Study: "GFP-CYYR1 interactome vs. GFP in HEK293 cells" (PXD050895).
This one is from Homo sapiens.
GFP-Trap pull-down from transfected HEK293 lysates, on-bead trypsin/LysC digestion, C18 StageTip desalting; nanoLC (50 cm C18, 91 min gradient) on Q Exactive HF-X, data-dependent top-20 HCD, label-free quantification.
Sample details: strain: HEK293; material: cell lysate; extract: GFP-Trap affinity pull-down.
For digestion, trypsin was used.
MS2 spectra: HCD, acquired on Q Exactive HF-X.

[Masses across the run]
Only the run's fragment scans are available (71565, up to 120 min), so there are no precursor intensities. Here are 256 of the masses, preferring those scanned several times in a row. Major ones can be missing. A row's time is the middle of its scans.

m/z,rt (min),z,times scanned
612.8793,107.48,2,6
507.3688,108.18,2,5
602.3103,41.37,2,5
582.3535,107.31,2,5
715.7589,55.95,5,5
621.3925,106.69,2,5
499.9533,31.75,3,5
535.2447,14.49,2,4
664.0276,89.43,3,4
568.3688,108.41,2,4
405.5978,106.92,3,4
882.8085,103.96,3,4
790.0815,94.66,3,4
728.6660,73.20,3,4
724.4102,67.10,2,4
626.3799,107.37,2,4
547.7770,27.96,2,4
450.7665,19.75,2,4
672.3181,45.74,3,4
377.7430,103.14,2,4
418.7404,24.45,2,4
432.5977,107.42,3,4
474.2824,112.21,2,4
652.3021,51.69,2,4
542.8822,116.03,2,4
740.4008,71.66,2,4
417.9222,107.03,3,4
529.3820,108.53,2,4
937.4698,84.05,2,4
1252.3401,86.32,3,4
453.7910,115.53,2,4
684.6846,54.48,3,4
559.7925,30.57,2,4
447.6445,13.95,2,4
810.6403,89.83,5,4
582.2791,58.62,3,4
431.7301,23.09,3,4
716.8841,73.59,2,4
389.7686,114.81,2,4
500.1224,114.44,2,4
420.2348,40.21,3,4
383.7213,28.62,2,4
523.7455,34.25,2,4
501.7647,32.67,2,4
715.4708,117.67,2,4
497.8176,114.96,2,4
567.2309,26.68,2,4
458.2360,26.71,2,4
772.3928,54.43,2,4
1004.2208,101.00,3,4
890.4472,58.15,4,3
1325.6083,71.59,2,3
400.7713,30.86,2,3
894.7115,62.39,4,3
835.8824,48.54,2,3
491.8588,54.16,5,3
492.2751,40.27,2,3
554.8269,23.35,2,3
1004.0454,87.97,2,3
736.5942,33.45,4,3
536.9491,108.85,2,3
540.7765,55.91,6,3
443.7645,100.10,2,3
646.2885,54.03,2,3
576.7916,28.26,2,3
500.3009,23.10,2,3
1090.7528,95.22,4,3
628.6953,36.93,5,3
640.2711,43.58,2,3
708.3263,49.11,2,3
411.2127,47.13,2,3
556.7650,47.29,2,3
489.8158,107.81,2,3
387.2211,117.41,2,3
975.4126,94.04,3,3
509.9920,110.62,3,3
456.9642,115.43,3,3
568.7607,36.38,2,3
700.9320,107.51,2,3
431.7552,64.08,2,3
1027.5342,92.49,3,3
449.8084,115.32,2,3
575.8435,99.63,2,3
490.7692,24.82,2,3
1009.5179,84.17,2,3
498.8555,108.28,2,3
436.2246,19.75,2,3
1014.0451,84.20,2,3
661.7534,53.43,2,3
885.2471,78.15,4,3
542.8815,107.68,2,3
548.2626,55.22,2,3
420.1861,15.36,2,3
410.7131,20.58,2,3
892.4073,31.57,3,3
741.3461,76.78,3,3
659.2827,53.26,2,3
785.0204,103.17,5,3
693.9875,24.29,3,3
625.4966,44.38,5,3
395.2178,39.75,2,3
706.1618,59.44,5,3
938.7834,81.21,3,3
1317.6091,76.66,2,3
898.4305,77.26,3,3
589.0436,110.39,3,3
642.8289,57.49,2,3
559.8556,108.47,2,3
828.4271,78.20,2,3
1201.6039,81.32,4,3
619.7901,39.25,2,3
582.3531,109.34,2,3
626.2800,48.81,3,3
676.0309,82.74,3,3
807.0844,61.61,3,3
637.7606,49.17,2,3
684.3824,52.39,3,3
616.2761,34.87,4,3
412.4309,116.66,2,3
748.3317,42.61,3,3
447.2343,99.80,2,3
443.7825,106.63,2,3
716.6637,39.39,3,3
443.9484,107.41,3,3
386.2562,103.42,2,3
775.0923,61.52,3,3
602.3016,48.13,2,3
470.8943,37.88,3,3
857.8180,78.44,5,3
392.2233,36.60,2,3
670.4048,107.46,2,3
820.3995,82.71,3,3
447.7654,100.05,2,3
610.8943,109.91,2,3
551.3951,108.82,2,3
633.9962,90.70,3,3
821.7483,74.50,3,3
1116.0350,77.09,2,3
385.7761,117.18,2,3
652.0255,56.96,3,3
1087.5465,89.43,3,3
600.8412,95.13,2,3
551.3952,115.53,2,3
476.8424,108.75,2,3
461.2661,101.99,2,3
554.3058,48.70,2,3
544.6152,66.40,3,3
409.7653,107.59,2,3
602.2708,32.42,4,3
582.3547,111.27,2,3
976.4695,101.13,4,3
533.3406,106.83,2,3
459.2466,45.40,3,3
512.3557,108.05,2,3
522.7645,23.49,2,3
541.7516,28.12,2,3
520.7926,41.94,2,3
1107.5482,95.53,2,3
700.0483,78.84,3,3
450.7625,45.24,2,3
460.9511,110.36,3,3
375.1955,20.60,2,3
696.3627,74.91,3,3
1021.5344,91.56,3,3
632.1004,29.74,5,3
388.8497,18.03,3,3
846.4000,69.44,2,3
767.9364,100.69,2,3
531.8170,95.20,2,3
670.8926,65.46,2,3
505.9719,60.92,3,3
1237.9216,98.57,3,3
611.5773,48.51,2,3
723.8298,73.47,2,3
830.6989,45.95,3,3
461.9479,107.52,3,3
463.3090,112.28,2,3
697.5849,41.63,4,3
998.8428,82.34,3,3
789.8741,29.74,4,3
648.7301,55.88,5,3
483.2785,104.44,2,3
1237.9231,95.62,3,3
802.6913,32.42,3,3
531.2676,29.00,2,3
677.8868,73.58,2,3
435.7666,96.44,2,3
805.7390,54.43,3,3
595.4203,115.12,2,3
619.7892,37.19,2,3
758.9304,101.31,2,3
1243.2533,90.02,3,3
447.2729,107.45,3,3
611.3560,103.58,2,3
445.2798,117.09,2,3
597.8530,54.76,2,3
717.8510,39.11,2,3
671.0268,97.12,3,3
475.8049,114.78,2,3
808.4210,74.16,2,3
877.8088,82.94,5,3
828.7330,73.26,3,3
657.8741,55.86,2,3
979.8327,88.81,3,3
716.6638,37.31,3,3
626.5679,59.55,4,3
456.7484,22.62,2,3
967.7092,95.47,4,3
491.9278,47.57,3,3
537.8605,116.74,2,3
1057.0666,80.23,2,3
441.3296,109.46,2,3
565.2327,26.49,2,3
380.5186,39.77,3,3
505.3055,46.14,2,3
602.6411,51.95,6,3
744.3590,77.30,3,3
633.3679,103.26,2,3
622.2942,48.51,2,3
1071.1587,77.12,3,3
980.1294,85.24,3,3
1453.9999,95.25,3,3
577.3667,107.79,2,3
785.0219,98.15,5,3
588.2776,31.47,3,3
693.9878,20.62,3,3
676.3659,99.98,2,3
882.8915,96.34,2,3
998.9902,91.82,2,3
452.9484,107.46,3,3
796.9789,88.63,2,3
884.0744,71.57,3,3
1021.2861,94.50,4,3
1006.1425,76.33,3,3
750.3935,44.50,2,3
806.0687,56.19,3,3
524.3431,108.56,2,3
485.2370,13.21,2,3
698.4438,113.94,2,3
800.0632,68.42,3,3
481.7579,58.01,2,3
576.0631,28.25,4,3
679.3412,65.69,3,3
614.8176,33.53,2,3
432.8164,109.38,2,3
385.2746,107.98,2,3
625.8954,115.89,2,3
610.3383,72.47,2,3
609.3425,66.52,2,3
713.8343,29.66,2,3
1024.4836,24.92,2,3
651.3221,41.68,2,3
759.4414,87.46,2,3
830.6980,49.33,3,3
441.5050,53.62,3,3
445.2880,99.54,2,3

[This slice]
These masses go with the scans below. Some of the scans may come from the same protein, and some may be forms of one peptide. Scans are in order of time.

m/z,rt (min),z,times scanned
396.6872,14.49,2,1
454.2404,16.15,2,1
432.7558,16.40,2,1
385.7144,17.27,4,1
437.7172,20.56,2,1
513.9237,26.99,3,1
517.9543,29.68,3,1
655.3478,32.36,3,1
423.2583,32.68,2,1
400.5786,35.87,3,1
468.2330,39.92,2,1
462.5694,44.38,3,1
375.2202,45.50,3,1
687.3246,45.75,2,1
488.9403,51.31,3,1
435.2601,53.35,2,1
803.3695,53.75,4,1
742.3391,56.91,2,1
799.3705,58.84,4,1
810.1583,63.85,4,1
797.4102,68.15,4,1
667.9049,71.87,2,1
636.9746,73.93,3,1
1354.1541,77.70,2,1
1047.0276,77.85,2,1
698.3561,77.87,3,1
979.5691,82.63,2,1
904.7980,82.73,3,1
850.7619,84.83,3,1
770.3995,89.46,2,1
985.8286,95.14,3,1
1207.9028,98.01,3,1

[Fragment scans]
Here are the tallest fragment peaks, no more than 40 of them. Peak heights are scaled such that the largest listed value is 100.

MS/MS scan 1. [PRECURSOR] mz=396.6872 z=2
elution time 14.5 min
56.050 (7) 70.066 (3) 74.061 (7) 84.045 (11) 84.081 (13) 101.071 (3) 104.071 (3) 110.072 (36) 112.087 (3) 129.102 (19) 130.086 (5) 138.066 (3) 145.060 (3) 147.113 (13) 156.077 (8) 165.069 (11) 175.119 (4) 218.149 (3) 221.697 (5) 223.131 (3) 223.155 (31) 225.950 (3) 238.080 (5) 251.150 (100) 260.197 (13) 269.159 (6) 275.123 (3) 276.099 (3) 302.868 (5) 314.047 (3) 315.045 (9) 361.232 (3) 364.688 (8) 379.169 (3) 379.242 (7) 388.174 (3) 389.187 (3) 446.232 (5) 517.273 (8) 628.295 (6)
Proposed sequence: M(ox)QANNAK [high, 90%]
Protein: Large ribosomal subunit protein eL29 (RPL29, P47914)
Peak assignments: 147.113 -> y1 | 218.149 -> y2 | 446.232 -> y4 | 517.273 -> y5 | 276.099 -> b2 | 129.102 -> y1-H2O | 130.086 -> y1-NH3 | 628.295 -> y6-NH3 | 364.688 -> parent-CH4SO^2+ | 388.174 -> parent-NH3^2+ | 84.045 -> immonium Q-NH3 | 84.081 -> immonium K-NH3 | 101.071 -> immonium Q

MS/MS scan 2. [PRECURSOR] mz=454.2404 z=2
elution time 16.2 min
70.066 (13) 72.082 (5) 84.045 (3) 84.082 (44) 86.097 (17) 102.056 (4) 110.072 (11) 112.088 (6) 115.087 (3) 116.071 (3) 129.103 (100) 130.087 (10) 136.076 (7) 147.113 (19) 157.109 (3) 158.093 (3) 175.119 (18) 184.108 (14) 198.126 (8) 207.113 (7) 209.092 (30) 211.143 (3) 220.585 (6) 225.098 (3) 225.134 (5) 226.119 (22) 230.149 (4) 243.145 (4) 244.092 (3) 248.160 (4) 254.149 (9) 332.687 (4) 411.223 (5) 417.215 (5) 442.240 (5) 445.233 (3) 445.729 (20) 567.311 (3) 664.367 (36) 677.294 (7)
Proposed sequence: RVGEYQR [high, 90%]
Protein: Ribonucleoside-diphosphate reductase subunit M2 (RRM2, P31350)
Peak assignments: 175.119 -> y1 | 442.240 -> b4 | 157.109 -> y1-H2O | 158.093 -> y1-NH3 | 445.233 -> parent-H2O^2+ | 445.729 -> parent-NH3^2+ | 72.082 -> immonium V | 84.045 -> immonium E-H2O | 102.056 -> immonium E | 112.088 -> immonium R-NH3 | 136.076 -> immonium Y

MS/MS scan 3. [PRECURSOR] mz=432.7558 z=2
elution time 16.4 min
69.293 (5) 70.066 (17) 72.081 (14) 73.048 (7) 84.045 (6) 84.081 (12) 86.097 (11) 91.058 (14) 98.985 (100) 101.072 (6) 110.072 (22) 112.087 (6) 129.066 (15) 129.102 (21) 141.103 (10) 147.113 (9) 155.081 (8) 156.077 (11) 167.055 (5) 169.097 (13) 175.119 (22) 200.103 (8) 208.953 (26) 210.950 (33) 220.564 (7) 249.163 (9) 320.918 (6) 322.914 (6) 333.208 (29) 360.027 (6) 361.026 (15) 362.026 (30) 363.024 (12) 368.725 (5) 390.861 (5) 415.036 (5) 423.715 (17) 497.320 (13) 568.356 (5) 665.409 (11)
Proposed sequence: GAAPAPPRK [very high, 99%]
Protein: Treacle protein (TCOF1, Q13428)
Peak assignments: 147.113 -> y1 | 497.320 -> y4 | 249.163 -> y4^2+ | 568.356 -> y5 | 665.409 -> y6 | 333.208 -> y6^2+ | 368.725 -> y7^2+ | 129.066 -> b2 | 200.103 -> b3 | 129.102 -> y1-H2O | 101.072 -> a2 | 70.066 -> immonium P | 84.081 -> immonium K-NH3 | 112.087 -> immonium R-NH3

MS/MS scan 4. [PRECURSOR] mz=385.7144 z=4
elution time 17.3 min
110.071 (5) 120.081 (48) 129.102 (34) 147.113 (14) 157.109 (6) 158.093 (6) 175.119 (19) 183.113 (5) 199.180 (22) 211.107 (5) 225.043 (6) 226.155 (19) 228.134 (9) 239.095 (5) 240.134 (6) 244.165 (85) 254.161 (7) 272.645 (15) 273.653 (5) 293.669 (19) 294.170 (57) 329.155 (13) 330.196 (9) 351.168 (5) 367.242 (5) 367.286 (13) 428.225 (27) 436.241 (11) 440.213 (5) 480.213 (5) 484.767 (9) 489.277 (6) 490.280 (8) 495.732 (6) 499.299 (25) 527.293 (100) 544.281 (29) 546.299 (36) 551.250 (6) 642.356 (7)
Proposed sequence: unidentified

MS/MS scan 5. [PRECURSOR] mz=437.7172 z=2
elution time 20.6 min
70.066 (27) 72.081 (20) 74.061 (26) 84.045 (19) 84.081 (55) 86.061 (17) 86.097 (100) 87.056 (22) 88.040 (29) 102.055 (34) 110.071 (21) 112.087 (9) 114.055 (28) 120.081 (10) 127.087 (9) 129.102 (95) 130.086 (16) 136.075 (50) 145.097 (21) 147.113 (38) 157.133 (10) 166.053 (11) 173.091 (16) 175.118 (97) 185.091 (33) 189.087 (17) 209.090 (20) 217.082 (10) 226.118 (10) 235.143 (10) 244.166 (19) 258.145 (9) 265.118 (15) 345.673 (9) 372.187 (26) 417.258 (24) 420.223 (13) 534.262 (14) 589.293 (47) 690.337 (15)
Proposed sequence: (ac)-AATGANAEK [very high, 99%]
Protein: Uridine phosphorylase 1 (UPP1, Q16831)
Peak assignments: 147.113 -> y1 | 589.293 -> y6 | 690.337 -> y7 | 345.673 -> y7^2+ | 114.055 -> b1 | 185.091 -> b2 | 129.102 -> y1-H2O | 130.086 -> y1-NH3 | 372.187 -> y8-H2O^2+ | 86.061 -> a1 | 258.145 -> a3 | 74.061 -> immonium T | 84.045 -> immonium E-H2O | 84.081 -> immonium K-NH3 | 87.056 -> immonium N | 102.055 -> immonium E

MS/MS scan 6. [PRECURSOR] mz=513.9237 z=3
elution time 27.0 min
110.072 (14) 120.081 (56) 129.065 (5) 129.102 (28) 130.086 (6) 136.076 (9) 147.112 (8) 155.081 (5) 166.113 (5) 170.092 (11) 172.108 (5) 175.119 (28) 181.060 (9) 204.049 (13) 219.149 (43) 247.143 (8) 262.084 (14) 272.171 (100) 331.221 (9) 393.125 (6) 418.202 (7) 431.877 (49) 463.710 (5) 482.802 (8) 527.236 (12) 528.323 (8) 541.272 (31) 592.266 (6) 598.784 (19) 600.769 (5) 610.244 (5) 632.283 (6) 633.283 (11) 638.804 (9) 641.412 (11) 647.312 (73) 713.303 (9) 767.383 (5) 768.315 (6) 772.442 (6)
Proposed sequence: HVEDESAMLQRPK [high, 85%]; else FVPDKEFSGSDRR [very low, 10%]
Different peptides fit this precursor.
Protein: Protein arginine N-methyltransferase 9 (PRMT9, Q6P2P2)
Peak assignments, taking the likeliest candidate: 147.112 -> y1 | 528.323 -> y4 | 641.412 -> y5 | 772.442 -> y6 | 610.244 -> b5 | 768.315 -> b7 | 129.102 -> y1-H2O | 130.086 -> y1-NH3 | 110.072 -> immonium H

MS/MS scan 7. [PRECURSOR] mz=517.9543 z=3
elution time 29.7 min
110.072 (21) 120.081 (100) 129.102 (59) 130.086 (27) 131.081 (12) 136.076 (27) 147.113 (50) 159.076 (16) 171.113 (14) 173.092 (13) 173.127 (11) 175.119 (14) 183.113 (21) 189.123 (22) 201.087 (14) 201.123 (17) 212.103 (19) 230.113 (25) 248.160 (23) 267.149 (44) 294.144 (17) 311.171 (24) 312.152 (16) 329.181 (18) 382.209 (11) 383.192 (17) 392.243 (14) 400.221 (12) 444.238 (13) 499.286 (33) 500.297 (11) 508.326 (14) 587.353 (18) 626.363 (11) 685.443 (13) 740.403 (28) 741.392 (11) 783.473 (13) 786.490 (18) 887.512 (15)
Proposed sequence: TGTITHGTPVVNQVK [high, 90%]
Protein: Copper-transporting ATPase 1 (ATP7A, Q04656)
Peak assignments: 147.113 -> y1 | 587.353 -> y5 | 783.473 -> y7 | 392.243 -> y7^2+ | 159.076 -> b2 | 129.102 -> y1-H2O | 130.086 -> y1-NH3 | 131.081 -> a2 | 110.072 -> immonium H

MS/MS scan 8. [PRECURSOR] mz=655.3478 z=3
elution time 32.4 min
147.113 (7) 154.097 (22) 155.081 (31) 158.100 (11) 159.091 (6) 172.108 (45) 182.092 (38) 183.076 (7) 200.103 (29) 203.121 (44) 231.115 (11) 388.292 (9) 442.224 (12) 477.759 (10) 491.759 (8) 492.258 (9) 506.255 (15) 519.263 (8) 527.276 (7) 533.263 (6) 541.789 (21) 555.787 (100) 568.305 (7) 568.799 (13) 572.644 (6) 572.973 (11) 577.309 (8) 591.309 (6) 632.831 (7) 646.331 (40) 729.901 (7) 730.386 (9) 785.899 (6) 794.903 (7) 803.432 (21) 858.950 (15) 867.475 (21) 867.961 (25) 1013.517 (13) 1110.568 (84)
Proposed sequence: LKDPSLEAQVYGNMGITK [very low, 30%]; else AGTPKLFNAALAMTGKMGGK [very low, 10%]; else none of these [low, 60%]
Different peptides fit this precursor.
Protein: Tetratricopeptide repeat protein 28 (TTC28, Q96AY4), if the peptide is right
Peak assignments, taking the likeliest candidate: 147.113 -> y1 | 442.224 -> y8^2+ | 1110.568 -> y10 | 555.787 -> y10^2+ | 591.309 -> y11^2+ | 491.759 -> b9^2+ | 858.950 -> b16^2+ | 646.331 -> y6-NH3 | 492.258 -> b9^2+ isotope

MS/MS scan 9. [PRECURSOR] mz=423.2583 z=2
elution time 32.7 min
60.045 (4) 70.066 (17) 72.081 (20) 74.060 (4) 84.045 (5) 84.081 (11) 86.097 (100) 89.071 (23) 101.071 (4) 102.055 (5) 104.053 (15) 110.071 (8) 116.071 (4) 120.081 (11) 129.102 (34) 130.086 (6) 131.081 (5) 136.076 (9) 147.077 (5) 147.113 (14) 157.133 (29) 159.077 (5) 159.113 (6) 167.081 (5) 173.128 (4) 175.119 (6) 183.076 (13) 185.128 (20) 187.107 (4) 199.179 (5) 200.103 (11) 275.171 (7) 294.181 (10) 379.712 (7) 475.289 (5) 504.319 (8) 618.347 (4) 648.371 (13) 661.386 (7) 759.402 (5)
Proposed sequence: LASVSLKQ [high, 95%]
Protein: Glutamyl-tRNA(Gln) amidotransferase subunit A, mitochondrial (QRSL1, Q9H0R6)
Peak assignments: 147.077 -> y1 | 275.171 -> y2 | 475.289 -> y4 | 661.386 -> y6 | 185.128 -> b2 | 157.133 -> a2 | 131.081 -> int. AS-CO | 159.077 -> int. AS | 159.113 -> int. SV-CO | 187.107 -> int. SV | 60.045 -> immonium S | 72.081 -> immonium V | 84.045 -> immonium Q-NH3 | 84.081 -> immonium K-NH3 | 86.097 -> immonium L/I | 101.071 -> immonium Q

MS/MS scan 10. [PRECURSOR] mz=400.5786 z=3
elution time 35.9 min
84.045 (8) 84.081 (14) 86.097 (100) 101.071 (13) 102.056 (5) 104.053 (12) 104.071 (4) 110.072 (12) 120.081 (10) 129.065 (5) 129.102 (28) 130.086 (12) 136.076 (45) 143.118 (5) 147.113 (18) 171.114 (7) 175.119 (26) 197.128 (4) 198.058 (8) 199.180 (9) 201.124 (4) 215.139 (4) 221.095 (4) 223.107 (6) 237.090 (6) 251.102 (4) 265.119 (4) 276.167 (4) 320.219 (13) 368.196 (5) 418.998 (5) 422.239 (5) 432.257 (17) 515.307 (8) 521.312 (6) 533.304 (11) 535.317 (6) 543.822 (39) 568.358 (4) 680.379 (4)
Proposed sequence: LGLRQVTGVTR [very high, 99%]
Protein: Nascent polypeptide-associated complex subunit alpha (NACA, Q13765)
Peak assignments: 175.119 -> y1 | 276.167 -> y2 | 432.257 -> y4 | 533.304 -> y5 | 515.307 -> y9^2+ | 543.822 -> y10^2+ | 171.114 -> b2 | 568.358 -> b5 | 143.118 -> a2 | 201.124 -> int. VT | 84.045 -> immonium Q-NH3 | 86.097 -> immonium L/I | 101.071 -> immonium Q

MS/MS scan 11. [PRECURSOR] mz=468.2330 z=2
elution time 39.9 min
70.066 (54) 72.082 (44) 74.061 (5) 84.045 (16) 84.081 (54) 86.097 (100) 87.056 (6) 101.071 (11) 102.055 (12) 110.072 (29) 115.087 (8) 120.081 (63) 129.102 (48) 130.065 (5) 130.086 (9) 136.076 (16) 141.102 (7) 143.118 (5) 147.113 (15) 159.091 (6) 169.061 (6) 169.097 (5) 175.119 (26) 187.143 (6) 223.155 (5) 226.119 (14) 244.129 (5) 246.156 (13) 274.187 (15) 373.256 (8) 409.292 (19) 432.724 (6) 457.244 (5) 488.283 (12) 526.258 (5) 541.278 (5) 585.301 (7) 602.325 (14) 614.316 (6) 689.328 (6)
Proposed sequence: EGFNDVVR [very high, 99%]
Protein: Glutamyl-tRNA(Gln) amidotransferase subunit A, mitochondrial (QRSL1, Q9H0R6)
Peak assignments: 175.119 -> y1 | 274.187 -> y2 | 373.256 -> y3 | 488.283 -> y4 | 602.325 -> y5 | 585.301 -> y5-NH3 | 169.061 -> b2-H2O | 102.055 -> a1 | 72.082 -> immonium V | 84.045 -> immonium E-H2O | 87.056 -> immonium N | 120.081 -> immonium F

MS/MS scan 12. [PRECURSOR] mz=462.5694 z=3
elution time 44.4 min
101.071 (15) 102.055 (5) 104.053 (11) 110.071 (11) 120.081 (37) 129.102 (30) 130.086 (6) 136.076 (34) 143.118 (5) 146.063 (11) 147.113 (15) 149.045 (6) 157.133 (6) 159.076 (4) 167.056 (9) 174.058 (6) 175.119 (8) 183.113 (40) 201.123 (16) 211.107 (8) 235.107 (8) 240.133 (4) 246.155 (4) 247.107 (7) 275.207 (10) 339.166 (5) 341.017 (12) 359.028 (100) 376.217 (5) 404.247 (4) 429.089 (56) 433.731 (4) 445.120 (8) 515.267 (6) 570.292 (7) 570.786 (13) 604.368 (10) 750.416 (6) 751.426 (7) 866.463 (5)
Proposed sequence: EVQYDFSLEKK [very high, 99%]
Protein: Ubiquitin-associated protein 1 (UBAP1, Q9NZ09)
Peak assignments: 147.113 -> y1 | 275.207 -> y2 | 404.247 -> y3 | 604.368 -> y5 | 751.426 -> y6 | 376.217 -> y6^2+ | 866.463 -> y7 | 433.731 -> y7^2+ | 515.267 -> y8^2+ | 129.102 -> y1-H2O | 130.086 -> y1-NH3 | 570.292 -> y9-H2O^2+ | 570.786 -> y9-NH3^2+ | 211.107 -> b2-H2O | 339.166 -> b3-H2O | 102.055 -> a1 | 201.123 -> a2 | 101.071 -> immonium Q | 120.081 -> immonium F | 136.076 -> immonium Y

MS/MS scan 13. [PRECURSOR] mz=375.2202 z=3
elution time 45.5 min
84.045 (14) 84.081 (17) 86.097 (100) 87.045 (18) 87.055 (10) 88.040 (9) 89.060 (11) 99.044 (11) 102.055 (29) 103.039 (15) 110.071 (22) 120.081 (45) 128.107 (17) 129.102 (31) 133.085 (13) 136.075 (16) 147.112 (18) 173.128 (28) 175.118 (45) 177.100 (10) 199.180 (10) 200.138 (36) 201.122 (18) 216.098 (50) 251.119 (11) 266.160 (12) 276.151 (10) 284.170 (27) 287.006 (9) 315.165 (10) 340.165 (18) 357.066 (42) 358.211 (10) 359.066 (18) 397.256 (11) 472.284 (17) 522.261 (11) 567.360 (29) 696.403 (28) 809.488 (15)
Proposed sequence: VTNIEGLLHK [very high, 99%]
Protein: Copper-transporting ATPase 1 (ATP7A, Q04656)
Peak assignments: 147.112 -> y1 | 284.170 -> y2 | 397.256 -> y3 | 567.360 -> y5 | 696.403 -> y6 | 809.488 -> y7 | 201.122 -> b2 | 315.165 -> b3 | 129.102 -> y1-H2O | 266.160 -> y2-H2O | 173.128 -> a2 | 84.045 -> immonium E-H2O | 84.081 -> immonium K-NH3 | 86.097 -> immonium L/I | 87.055 -> immonium N | 102.055 -> immonium E | 110.071 -> immonium H

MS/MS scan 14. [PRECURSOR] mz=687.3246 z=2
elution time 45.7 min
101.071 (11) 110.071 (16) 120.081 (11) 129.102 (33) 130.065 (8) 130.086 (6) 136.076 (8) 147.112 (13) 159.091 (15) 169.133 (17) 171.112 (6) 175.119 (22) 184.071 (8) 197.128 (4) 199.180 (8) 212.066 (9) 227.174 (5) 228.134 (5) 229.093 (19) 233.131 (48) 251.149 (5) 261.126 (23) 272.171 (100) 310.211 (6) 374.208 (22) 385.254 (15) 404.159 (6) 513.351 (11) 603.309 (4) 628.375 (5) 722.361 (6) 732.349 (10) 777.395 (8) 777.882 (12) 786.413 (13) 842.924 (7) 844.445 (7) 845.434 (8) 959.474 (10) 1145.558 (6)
Proposed sequence: NNWNIEDNNIK [very high, 99%]
Protein: Copper-transporting ATPase 1 (ATP7A, Q04656)
Peak assignments: 147.112 -> y1 | 603.309 -> y5 | 732.349 -> y6 | 845.434 -> y7 | 959.474 -> y8 | 1145.558 -> y9 | 229.093 -> b2 | 129.102 -> y1-H2O | 130.086 -> y1-NH3 | 212.066 -> b2-NH3 | 159.091 -> immonium W
Likely also present: M(ox)ILIQDGSQNTNVDKPLR (3+, m/z 686.69): 175.119 -> y1 | 261.126 -> b2 | 374.208 -> b3 | 385.254 -> y3 | 513.351 -> y4 | 628.375 -> y5

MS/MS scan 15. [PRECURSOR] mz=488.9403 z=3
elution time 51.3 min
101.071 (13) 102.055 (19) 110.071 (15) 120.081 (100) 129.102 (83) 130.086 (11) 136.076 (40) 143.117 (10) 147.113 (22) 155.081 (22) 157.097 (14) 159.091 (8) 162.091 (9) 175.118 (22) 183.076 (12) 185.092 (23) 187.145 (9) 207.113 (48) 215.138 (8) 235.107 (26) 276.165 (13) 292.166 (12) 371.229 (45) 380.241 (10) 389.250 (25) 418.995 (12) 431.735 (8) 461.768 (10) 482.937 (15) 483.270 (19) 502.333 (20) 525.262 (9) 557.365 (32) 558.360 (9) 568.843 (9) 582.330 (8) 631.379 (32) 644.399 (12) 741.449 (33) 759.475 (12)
Proposed sequence: QAETLYKEILTR [very high, 99%]
Protein: Kinesin light chain 1 (KLC1, Q07866)
Peak assignments: 175.118 -> y1 | 276.165 -> y2 | 389.250 -> y3 | 502.333 -> y4 | 631.379 -> y5 | 759.475 -> y6 | 380.241 -> y6^2+ | 461.768 -> y7^2+ | 568.843 -> y9^2+ | 741.449 -> y6-H2O | 371.229 -> y6-H2O^2+ | 183.076 -> b2-NH3 | 525.262 -> b5-H2O | 101.071 -> a1 | 482.937 -> parent-H2O^3+ | 483.270 -> parent-NH3^3+ | 102.055 -> immonium E | 136.076 -> immonium Y

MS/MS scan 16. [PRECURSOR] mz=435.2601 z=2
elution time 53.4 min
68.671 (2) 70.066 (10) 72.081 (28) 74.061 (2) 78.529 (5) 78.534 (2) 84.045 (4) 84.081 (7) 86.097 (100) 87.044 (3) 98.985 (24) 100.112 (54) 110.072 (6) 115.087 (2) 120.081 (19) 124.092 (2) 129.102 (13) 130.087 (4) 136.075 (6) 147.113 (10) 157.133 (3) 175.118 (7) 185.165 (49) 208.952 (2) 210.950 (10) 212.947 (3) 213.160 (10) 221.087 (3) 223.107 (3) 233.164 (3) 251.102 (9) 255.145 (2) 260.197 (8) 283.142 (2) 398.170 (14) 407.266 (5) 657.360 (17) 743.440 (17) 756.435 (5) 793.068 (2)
Proposed sequence: LVSYFIK [very high, 98%]
Protein: Uridine phosphorylase 1 (UPP1, Q16831)
Peak assignments: 147.113 -> y1 | 260.197 -> y2 | 407.266 -> y3 | 657.360 -> y5 | 756.435 -> y6 | 213.160 -> b2 | 129.102 -> y1-H2O | 130.087 -> y1-NH3 | 185.165 -> a2 | 223.107 -> int. SY-CO | 251.102 -> int. SY | 398.170 -> int. SYF | 72.081 -> immonium V | 84.081 -> immonium K-NH3 | 86.097 -> immonium L/I | 120.081 -> immonium F | 136.075 -> immonium Y

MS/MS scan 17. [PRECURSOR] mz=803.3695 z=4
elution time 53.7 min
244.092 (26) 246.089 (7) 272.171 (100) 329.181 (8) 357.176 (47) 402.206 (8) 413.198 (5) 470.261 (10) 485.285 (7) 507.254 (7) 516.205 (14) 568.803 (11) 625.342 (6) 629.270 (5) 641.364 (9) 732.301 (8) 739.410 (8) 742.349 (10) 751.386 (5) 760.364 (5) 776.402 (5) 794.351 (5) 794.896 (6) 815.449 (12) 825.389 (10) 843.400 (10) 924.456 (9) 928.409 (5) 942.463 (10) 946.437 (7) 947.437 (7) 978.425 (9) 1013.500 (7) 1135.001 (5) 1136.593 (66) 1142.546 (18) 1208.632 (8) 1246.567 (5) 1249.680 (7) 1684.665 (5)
Proposed sequence: AYHEQLTVAEITNACFEPANQM(diox)VKCDPR [very low, 20%]; else AYHEQLTVAEITNACFEPANQMVKC(diox)DPR [very low, 10%]; else AYHEQLTVAEITNAC(diox)FEPANQMVKCDPR [very low, 10%]; else none of these [low, 60%]
Positional isomers that this scan does not fully resolve.
Protein: Tubulin alpha-1C chain (TUBA1C, Q9BQE3), if the peptide is right
Peak assignments, taking the likeliest candidate: 272.171 -> y2 | 978.425 -> y17^2+ | 1135.001 -> y20^2+ | 629.270 -> b5 | 742.349 -> b6 | 843.400 -> b7 | 942.463 -> b8 | 1013.500 -> b9 | 507.254 -> b9^2+ | 1142.546 -> b10 | 825.389 -> b7-H2O | 413.198 -> b7-H2O^2+ | 924.456 -> b8-H2O | 329.181 -> int. ITN

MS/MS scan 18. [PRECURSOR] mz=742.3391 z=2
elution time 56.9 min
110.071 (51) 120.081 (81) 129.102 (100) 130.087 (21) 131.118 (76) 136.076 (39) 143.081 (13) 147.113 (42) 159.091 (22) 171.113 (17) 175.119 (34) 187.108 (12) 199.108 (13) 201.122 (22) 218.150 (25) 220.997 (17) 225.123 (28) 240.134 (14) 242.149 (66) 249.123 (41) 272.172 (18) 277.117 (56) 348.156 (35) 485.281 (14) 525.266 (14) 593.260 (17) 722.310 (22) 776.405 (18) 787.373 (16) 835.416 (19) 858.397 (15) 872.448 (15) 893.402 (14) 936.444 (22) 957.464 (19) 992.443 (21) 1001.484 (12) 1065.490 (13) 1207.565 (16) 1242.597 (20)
Proposed sequence: FEAAETLEEAAM(ox)R [very high, 99%]
Protein: Kinesin light chain 1 (KLC1, Q07866)
Peak assignments: 175.119 -> y1 | 593.260 -> y5 | 722.310 -> y6 | 936.444 -> y8 | 1065.490 -> y9 | 1207.565 -> y11 | 277.117 -> b2 | 348.156 -> b3 | 872.448 -> y8-CH4SO | 1001.484 -> y9-CH4SO | 249.123 -> a2 | 120.081 -> immonium F

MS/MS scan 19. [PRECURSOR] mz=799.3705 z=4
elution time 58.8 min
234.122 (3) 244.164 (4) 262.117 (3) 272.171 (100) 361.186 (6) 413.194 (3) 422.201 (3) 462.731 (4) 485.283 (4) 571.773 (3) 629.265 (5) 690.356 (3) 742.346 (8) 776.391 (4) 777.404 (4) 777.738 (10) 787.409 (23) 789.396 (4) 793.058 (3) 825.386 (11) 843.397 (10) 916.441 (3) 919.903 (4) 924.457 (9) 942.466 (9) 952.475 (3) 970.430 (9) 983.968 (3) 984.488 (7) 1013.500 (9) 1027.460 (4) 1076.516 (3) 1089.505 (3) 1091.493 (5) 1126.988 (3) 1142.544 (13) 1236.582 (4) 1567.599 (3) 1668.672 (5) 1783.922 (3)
Proposed sequence: AYHEQLTVAEITNACFEPANQM(ox)VKCDPR [high, 90%]
Protein: Tubulin alpha-1C chain (TUBA1C, Q9BQE3)
Peak assignments: 272.171 -> y2 | 919.903 -> y16^2+ | 970.430 -> y17^2+ | 1091.493 -> y19^2+ | 1126.988 -> y20^2+ | 629.265 -> b5 | 742.346 -> b6 | 843.397 -> b7 | 422.201 -> b7^2+ | 942.466 -> b8 | 1013.500 -> b9 | 1142.544 -> b10 | 571.773 -> b10^2+ | 825.386 -> b7-H2O | 413.194 -> b7-H2O^2+ | 924.457 -> b8-H2O | 462.731 -> b8-H2O^2+

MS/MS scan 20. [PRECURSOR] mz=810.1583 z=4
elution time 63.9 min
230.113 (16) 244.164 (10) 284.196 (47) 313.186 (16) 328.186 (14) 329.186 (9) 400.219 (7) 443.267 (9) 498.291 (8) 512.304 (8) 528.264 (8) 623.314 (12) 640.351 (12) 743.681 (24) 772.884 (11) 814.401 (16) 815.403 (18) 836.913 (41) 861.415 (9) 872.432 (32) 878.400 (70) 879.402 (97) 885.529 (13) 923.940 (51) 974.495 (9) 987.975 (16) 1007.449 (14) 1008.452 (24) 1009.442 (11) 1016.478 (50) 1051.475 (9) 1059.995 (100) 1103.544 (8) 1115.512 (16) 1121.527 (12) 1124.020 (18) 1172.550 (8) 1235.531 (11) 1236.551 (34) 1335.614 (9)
Proposed sequence: not identified

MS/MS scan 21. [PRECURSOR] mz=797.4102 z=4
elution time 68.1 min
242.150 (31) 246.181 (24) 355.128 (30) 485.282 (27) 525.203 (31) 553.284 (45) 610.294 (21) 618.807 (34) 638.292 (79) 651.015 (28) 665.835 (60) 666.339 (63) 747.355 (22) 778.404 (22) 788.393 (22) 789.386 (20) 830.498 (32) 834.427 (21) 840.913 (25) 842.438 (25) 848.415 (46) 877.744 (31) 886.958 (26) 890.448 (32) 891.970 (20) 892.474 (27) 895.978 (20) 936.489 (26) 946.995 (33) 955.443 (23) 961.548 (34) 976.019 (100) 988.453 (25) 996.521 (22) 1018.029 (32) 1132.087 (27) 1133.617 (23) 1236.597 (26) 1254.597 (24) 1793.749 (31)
Proposed sequence: DGGTGHIPLKEMPAVQLDTQHMGTDVVIVK [high, 90%]
Protein: SPRY domain-containing protein 7 (SPRYD7, Q5W111)
Peak assignments: 246.181 -> y2 | 830.498 -> y8 | 961.548 -> y9 | 778.404 -> y14^2+ | 842.438 -> y15^2+ | 891.970 -> y16^2+ | 976.019 -> y18^2+ | 651.015 -> y18^3+ | 525.203 -> b6 | 638.292 -> b7 | 848.415 -> b9 | 553.284 -> b11^2+ | 1236.597 -> b12 | 618.807 -> b12^2+ | 610.294 -> b12-NH3^2+ | 242.150 -> int. QL | 892.474 -> y16^2+ isotope

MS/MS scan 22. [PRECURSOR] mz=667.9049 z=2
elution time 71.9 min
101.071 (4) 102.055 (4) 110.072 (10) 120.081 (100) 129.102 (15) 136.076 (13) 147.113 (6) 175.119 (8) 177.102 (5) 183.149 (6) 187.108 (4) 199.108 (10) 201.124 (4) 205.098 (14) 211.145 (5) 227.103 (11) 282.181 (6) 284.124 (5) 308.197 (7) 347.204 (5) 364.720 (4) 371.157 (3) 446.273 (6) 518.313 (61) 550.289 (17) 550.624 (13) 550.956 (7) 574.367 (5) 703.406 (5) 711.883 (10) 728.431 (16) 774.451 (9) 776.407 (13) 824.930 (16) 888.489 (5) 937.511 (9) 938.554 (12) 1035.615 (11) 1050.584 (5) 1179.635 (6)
Proposed sequence: VSLPPIPAVSNIK [high, 90%]
Protein: Ubiquitin-associated protein 1 (UBAP1, Q9NZ09)
Peak assignments: 147.113 -> y1 | 728.431 -> y7 | 364.720 -> y7^2+ | 938.554 -> y9 | 1035.615 -> y10 | 518.313 -> y10^2+ | 187.108 -> b2 | 129.102 -> y1-H2O | 282.181 -> b3-H2O | 308.197 -> int. LPP
Likely also present: FGFPEGSVELYAEKVATR (3+, m/z 667.34): 175.119 -> y1 | 205.098 -> b2 | 347.204 -> y3 | 446.273 -> y4 | 574.367 -> y5 | 703.406 -> y6 | 774.451 -> y7 | 937.511 -> y8 | 1179.635 -> y10

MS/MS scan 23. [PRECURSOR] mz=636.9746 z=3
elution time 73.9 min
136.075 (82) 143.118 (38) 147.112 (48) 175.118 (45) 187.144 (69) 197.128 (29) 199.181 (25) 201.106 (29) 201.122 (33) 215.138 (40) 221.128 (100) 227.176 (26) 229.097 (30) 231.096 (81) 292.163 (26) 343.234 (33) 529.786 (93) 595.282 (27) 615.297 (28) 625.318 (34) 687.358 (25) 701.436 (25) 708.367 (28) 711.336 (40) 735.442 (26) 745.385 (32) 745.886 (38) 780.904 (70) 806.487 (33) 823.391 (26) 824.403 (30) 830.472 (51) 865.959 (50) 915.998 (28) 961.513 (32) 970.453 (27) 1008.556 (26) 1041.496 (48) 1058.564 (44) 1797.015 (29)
Proposed sequence: GGFSEVYKAFDLYEQR [high, 90%]
Protein: Serine/threonine-protein kinase tousled-like 1 (TLK1, Q9UKI8)
Peak assignments: 175.118 -> y1 | 595.282 -> y4 | 708.367 -> y5 | 823.391 -> y6 | 970.453 -> y7 | 1041.496 -> y8 | 824.403 -> y13^2+ | 136.075 -> immonium Y

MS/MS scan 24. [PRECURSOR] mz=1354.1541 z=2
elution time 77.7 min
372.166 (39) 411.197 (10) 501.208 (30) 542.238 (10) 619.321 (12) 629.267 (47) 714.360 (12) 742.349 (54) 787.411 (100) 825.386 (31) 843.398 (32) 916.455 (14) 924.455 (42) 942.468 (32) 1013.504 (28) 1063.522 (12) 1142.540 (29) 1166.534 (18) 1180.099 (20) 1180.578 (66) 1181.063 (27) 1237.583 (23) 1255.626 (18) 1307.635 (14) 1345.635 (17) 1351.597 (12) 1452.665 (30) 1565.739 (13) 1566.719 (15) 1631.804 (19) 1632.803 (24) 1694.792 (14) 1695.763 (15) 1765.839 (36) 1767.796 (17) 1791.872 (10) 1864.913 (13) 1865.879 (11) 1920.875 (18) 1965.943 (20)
Against scan 19, the neutral mass is about 487.16 Da lighter. Shared peaks include that scan's b5, b6, b7, b8, b9 and b10.
Proposed sequence: AYHEQLTVAEITNACFEPANQMVK [high, 90%]
Protein: Tubulin alpha-1C chain (TUBA1C, Q9BQE3)
Peak assignments: 619.321 -> y5 | 787.411 -> y7 | 916.455 -> y8 | 1063.522 -> y9 | 1166.534 -> y10 | 1237.583 -> y11 | 1351.597 -> y12 | 1452.665 -> y13 | 1565.739 -> y14 | 1694.792 -> y15 | 1765.839 -> y16 | 1864.913 -> y17 | 1965.943 -> y18 | 372.166 -> b3 | 501.208 -> b4 | 629.267 -> b5 | 742.349 -> b6 | 843.398 -> b7 | 942.468 -> b8 | 1013.504 -> b9 | 1142.540 -> b10 | 1255.626 -> b11 | 1920.875 -> b17 | 825.386 -> b7-H2O | 924.455 -> b8-H2O | 714.360 -> a6 | 1345.635 -> parent-NH3^2+ | 411.197 -> int. PANQ | 542.238 -> int. PANQM

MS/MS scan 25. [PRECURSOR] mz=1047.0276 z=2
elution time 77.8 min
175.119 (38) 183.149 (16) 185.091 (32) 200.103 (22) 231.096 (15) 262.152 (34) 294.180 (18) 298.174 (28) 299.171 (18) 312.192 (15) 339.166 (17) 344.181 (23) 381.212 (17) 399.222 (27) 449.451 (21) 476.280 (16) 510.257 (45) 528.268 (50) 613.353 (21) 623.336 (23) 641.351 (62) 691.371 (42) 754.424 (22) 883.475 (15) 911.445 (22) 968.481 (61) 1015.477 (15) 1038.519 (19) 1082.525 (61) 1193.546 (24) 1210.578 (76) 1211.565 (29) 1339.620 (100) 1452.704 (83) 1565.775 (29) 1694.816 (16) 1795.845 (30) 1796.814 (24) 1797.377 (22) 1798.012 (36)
Proposed sequence: SPITELLEQNGGYGSATLSR [very high, 99%]
Protein: Cyclin-G-associated kinase (GAK, O14976)
Peak assignments: 175.119 -> y1 | 262.152 -> y2 | 476.280 -> y4 | 691.371 -> y7 | 911.445 -> y9 | 968.481 -> y10 | 1082.525 -> y11 | 1210.578 -> y12 | 1339.620 -> y13 | 1452.704 -> y14 | 1565.775 -> y15 | 1694.816 -> y16 | 185.091 -> b2 | 298.174 -> b3 | 399.222 -> b4 | 528.268 -> b5 | 641.351 -> b6 | 754.424 -> b7 | 883.475 -> b8 | 1193.546 -> y12-NH3 | 381.212 -> b4-H2O | 510.257 -> b5-H2O | 623.336 -> b6-H2O | 613.353 -> a6 | 1038.519 -> parent-NH3^2+ | 231.096 -> int. TE | 294.180 -> int. PIT-H2O | 312.192 -> int. PIT | 344.181 -> int. ITE

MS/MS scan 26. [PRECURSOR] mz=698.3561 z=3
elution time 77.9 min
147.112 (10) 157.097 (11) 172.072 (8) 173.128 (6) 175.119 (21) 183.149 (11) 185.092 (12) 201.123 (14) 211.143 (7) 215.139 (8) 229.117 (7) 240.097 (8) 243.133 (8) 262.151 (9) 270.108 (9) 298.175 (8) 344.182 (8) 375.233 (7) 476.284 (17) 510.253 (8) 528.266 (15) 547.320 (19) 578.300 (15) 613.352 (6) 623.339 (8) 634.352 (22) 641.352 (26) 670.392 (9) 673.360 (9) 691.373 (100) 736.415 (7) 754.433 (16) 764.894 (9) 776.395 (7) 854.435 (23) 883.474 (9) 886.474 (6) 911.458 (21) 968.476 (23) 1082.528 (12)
The same neutral mass as scan 25, in a different charge state and at about the same time. Recurring here: scan 25's b8, y1, y2, y4, y7, y9, y10 and y11.
Proposed sequence: SPITELLEQNGGYGSATLSR [very high, 99%]
Protein: Cyclin-G-associated kinase (GAK, O14976)
Peak assignments: 175.119 -> y1 | 262.151 -> y2 | 375.233 -> y3 | 476.284 -> y4 | 547.320 -> y5 | 634.352 -> y6 | 691.373 -> y7 | 854.435 -> y8 | 911.458 -> y9 | 968.476 -> y10 | 1082.528 -> y11 | 185.092 -> b2 | 298.175 -> b3 | 528.266 -> b5 | 641.352 -> b6 | 754.433 -> b7 | 883.474 -> b8 | 673.360 -> y7-H2O | 510.253 -> b5-H2O | 623.339 -> b6-H2O | 157.097 -> a2 | 613.352 -> a6 | 172.072 -> int. NG | 173.128 -> int. LS-CO | 183.149 -> int. PI-CO | 201.123 -> int. LS | 211.143 -> int. PI | 215.139 -> int. IT | 243.133 -> int. EL | 344.182 -> int. ITE

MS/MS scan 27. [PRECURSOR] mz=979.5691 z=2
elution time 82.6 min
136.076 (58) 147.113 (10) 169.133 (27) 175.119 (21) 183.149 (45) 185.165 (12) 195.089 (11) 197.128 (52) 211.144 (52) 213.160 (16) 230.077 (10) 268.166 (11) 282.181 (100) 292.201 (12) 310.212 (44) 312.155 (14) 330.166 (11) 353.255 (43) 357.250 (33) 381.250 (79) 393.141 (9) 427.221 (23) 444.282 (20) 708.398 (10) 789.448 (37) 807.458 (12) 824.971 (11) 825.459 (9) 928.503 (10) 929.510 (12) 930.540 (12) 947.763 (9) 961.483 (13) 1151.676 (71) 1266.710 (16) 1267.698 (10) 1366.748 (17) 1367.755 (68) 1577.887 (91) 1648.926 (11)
Proposed sequence: VPLAPITDPQQLQLSPLK [very high, 99%]
Protein: Ribonucleoside-diphosphate reductase subunit M2 (RRM2, P31350)
Peak assignments: 147.113 -> y1 | 357.250 -> y3 | 444.282 -> y4 | 1151.676 -> y10 | 1266.710 -> y11 | 1367.755 -> y12 | 1577.887 -> y14 | 789.448 -> y14^2+ | 1648.926 -> y15 | 824.971 -> y15^2+ | 197.128 -> b2 | 310.212 -> b3 | 381.250 -> b4 | 807.458 -> b8 | 292.201 -> b3-H2O | 169.133 -> a2 | 353.255 -> a4 | 183.149 -> int. PL-CO | 211.144 -> int. PL | 282.181 -> int. PLA | 312.155 -> int. ITD-H2O | 330.166 -> int. ITD | 427.221 -> int. PITD

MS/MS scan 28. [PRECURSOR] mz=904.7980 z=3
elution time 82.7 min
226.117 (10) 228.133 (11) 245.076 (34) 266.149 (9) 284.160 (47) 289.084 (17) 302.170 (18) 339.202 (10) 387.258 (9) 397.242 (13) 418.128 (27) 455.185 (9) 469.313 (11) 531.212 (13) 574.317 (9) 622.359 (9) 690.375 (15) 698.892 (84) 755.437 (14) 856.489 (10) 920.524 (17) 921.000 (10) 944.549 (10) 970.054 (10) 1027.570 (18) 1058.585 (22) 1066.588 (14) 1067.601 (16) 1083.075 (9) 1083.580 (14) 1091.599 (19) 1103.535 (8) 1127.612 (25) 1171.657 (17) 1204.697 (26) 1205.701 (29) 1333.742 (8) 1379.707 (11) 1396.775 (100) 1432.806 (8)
Proposed sequence: (ac)-MDELQDVQLTEIKPLLNDKNGTR [high, 90%]
Protein: Protein NDRG3 (NDRG3, Q9UGV2)
Peak assignments: 1127.612 -> y10 | 856.489 -> y15^2+ | 920.524 -> y16^2+ | 970.054 -> y17^2+ | 1027.570 -> y18^2+ | 1091.599 -> y19^2+ | 289.084 -> b2 | 418.128 -> b3 | 531.212 -> b4 | 1083.075 -> y19-NH3^2+ | 1083.580 -> y19-NH3^2+ isotope

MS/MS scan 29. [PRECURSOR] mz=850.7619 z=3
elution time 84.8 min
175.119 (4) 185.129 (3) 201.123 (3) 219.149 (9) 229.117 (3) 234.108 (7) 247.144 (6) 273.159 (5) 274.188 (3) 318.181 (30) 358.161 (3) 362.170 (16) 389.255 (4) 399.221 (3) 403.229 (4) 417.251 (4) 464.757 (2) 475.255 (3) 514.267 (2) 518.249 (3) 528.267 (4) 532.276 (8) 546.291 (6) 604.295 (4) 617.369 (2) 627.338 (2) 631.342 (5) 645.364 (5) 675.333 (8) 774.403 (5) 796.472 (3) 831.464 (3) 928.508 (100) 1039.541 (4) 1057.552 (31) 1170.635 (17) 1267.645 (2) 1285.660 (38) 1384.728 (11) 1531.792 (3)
Proposed sequence: AILEFAEKEGMVSSGQNLLAVESQ [low, 60%]; else none of these [low, 40%]
Protein: Tyrosine-protein phosphatase non-receptor type 9 (PTPN9, P43378), if the peptide is right
Peak assignments: 234.108 -> y2 | 185.129 -> b2 | 645.364 -> b6 | 774.403 -> b7 | 627.338 -> b6-H2O | 617.369 -> a6
Likely also present: AVFVDLEPTVIDEVR (2+, m/z 851.45): 175.119 -> y1 | 274.188 -> y2 | 318.181 -> b3 | 403.229 -> y3 | 417.251 -> b4 | 532.276 -> b5 | 631.342 -> y5 | 928.508 -> y8 | 1057.552 -> y9 | 1170.635 -> y10 | 1285.660 -> y11 | 1384.728 -> y12 | 1531.792 -> y13

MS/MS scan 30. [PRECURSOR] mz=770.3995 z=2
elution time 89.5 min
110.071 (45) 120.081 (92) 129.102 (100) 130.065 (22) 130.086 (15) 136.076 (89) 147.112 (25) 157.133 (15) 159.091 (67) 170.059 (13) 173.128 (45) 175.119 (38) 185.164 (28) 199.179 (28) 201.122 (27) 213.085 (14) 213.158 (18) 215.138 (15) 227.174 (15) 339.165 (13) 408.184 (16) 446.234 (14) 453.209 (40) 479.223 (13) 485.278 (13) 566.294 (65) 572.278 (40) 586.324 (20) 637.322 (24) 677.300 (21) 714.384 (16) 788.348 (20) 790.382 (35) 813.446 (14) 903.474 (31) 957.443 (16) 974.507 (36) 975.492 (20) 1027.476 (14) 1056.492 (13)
Proposed sequence: (pyro)-QLNNLALLCQNQGK [very high, 99%]
Protein: Kinesin light chain 1 (KLC1, Q07866) (or a close relative)
Peak assignments: 147.112 -> y1 | 446.234 -> y4 | 677.300 -> y6 | 790.382 -> y7 | 903.474 -> y8 | 974.507 -> y9 | 339.165 -> b3 | 453.209 -> b4 | 566.294 -> b5 | 637.322 -> b6 | 129.102 -> y1-H2O | 130.086 -> y1-NH3

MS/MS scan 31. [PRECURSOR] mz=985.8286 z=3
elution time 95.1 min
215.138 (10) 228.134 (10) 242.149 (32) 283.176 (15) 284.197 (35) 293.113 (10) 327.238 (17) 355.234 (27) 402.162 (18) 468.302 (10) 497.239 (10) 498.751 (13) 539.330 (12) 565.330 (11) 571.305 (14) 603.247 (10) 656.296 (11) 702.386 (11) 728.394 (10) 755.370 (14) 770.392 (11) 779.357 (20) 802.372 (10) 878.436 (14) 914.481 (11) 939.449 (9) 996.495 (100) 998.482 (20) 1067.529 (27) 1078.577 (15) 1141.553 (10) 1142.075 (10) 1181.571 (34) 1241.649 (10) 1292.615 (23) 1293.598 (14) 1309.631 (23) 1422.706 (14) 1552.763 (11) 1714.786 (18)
Proposed sequence: LGLALNYSVFYYEIQNAPEQACHLAK [high, 90%]
Protein: 14-3-3 protein gamma (YWHAG, P61981)
Peak assignments: 571.305 -> y5 | 770.392 -> y7 | 996.495 -> y9 | 498.751 -> y9^2+ | 1067.529 -> y10 | 1181.571 -> y11 | 1309.631 -> y12 | 1422.706 -> y13 | 939.449 -> y16^2+ | 284.197 -> b3 | 355.234 -> b4 | 1078.577 -> b10 | 1241.649 -> b11 | 1292.615 -> y12-NH3 | 565.330 -> b6-NH3 | 728.394 -> b7-NH3 | 327.238 -> a4 | 228.134 -> int. LN | 242.149 -> int. IQ | 293.113 -> int. YE | 497.239 -> int. YSVF | 603.247 -> int. FYYE

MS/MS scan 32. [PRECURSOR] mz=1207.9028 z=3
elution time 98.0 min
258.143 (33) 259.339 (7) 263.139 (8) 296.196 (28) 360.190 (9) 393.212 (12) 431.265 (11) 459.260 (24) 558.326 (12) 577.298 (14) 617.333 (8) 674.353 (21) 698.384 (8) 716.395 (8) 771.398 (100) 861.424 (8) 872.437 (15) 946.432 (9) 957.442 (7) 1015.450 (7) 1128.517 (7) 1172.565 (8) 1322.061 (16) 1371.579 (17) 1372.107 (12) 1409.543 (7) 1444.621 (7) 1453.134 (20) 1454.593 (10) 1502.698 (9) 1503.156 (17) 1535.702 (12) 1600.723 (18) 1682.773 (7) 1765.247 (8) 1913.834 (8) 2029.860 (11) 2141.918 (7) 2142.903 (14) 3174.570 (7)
Proposed sequence: GTVYPVVYVDDSAILDCQFSEFYHTPPPGFEK at M+1 [high, 90%]
Protein: SPRY domain-containing protein 7 (SPRYD7, Q5W111)
Peak assignments: 577.298 -> y5 | 674.353 -> y6 | 771.398 -> y7 | 872.437 -> y8 | 1172.565 -> y10 | 1535.702 -> y13 | 1682.773 -> y14 | 1913.834 -> y16 | 957.442 -> y16^2+ | 2141.918 -> y18 | 1322.061 -> y23^2+ | 1453.134 -> y25^2+ | 1502.698 -> y26^2+ | 1600.723 -> y28^2+ | 258.143 -> b3 | 617.333 -> b6 | 716.395 -> b7 | 1444.621 -> y25-NH3^2+ | 698.384 -> b7-H2O | 263.139 -> int. VY | 296.196 -> int. PVV | 360.190 -> int. VYP | 393.212 -> int. TPPP | 459.260 -> int. VYPV | 558.326 -> int. PVVYV

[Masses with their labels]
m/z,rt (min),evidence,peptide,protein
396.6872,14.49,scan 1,M(ox)QANNAK,RPL29
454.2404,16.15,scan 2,RVGEYQR,RRM2
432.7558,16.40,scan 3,GAAPAPPRK,TCOF1
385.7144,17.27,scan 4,unknown,-
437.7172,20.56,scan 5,(ac)-AATGANAEK,UPP1
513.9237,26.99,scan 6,HVEDESAMLQRPK,PRMT9
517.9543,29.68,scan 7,TGTITHGTPVVNQVK,ATP7A
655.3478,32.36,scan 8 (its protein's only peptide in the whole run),LKDPSLEAQVYGNMGITK (only a guess),"TTC28, if the peptide is right (rests on one peptide)"
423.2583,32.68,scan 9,LASVSLKQ,QRSL1
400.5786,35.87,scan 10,LGLRQVTGVTR,NACA
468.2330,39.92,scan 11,EGFNDVVR,QRSL1
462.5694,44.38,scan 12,EVQYDFSLEKK,UBAP1
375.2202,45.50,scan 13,VTNIEGLLHK,ATP7A
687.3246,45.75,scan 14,NNWNIEDNNIK,ATP7A
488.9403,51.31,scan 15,QAETLYKEILTR,KLC1
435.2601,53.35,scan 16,LVSYFIK,UPP1
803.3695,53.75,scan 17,AYHEQLTVAEITNACFEPANQM(diox)VKCDPR (only a guess),"TUBA1C, if the peptide is right"
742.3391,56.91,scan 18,FEAAETLEEAAM(ox)R,KLC1
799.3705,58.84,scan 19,AYHEQLTVAEITNACFEPANQM(ox)VKCDPR,TUBA1C
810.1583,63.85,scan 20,unknown,-
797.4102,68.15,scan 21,DGGTGHIPLKEMPAVQLDTQHMGTDVVIVK,SPRYD7
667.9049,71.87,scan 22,VSLPPIPAVSNIK,UBAP1
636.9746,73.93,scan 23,GGFSEVYKAFDLYEQR,TLK1
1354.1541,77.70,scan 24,AYHEQLTVAEITNACFEPANQMVK,TUBA1C
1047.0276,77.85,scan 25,SPITELLEQNGGYGSATLSR,GAK
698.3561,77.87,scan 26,SPITELLEQNGGYGSATLSR,GAK
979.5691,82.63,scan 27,VPLAPITDPQQLQLSPLK,RRM2
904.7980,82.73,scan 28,(ac)-MDELQDVQLTEIKPLLNDKNGTR,NDRG3
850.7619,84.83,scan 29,AILEFAEKEGMVSSGQNLLAVESQ (uncertain),"PTPN9, if the peptide is right"
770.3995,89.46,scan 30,(pyro)-QLNNLALLCQNQGK,KLC1 (or a close relative)
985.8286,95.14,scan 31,LGLALNYSVFYYEIQNAPEQACHLAK,YWHAG
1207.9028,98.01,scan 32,GTVYPVVYVDDSAILDCQFSEFYHTPPPGFEK at M+1,SPRYD7

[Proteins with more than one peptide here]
- Scans 2 and 27: 2 peptides of Ribonucleoside-diphosphate reductase subunit M2 (RRM2, P31350). These scans cover residues 6-23 and 365-371 of its 389 residues.
- Scans 5 and 16: 2 peptides of Uridine phosphorylase 1 (UPP1, Q16831). These scans cover residues 2-10 and 298-304 of its 310 residues.
- Scans 7, 13 and 14: 3 peptides of Copper-transporting ATPase 1 (ATP7A, Q04656). These scans cover residues 1046-1060 and 1123-1143 of its 1500 residues.
- Scans 9 and 11: 2 peptides of Glutamyl-tRNA(Gln) amidotransferase subunit A, mitochondrial (QRSL1, Q9H0R6). These scans cover residues 367-374 and 521-528 of its 528 residues.
- Scans 12 and 22: 2 peptides of Ubiquitin-associated protein 1 (UBAP1, Q9NZ09). These scans cover residues 51-61 and 252-264 of its 502 residues.
- Scans 15, 18 and 30: 3 peptides of Kinesin light chain 1 (KLC1, Q07866). These scans cover residues 341-354, 399-410 and 480-492 of its 573 residues. 1 of the peptides could also come from a close relative.
- Scans 19 and 24: 2 peptides of Tubulin alpha-1C chain (TUBA1C, Q9BQE3). These scans cover residues 281-308 of its 449 residues. Scan 17 may belong here too.
- Scans 21 and 32: 2 peptides of SPRY domain-containing protein 7 (SPRYD7, Q5W111). These scans cover residues 14-43 and 157-188 of its 196 residues.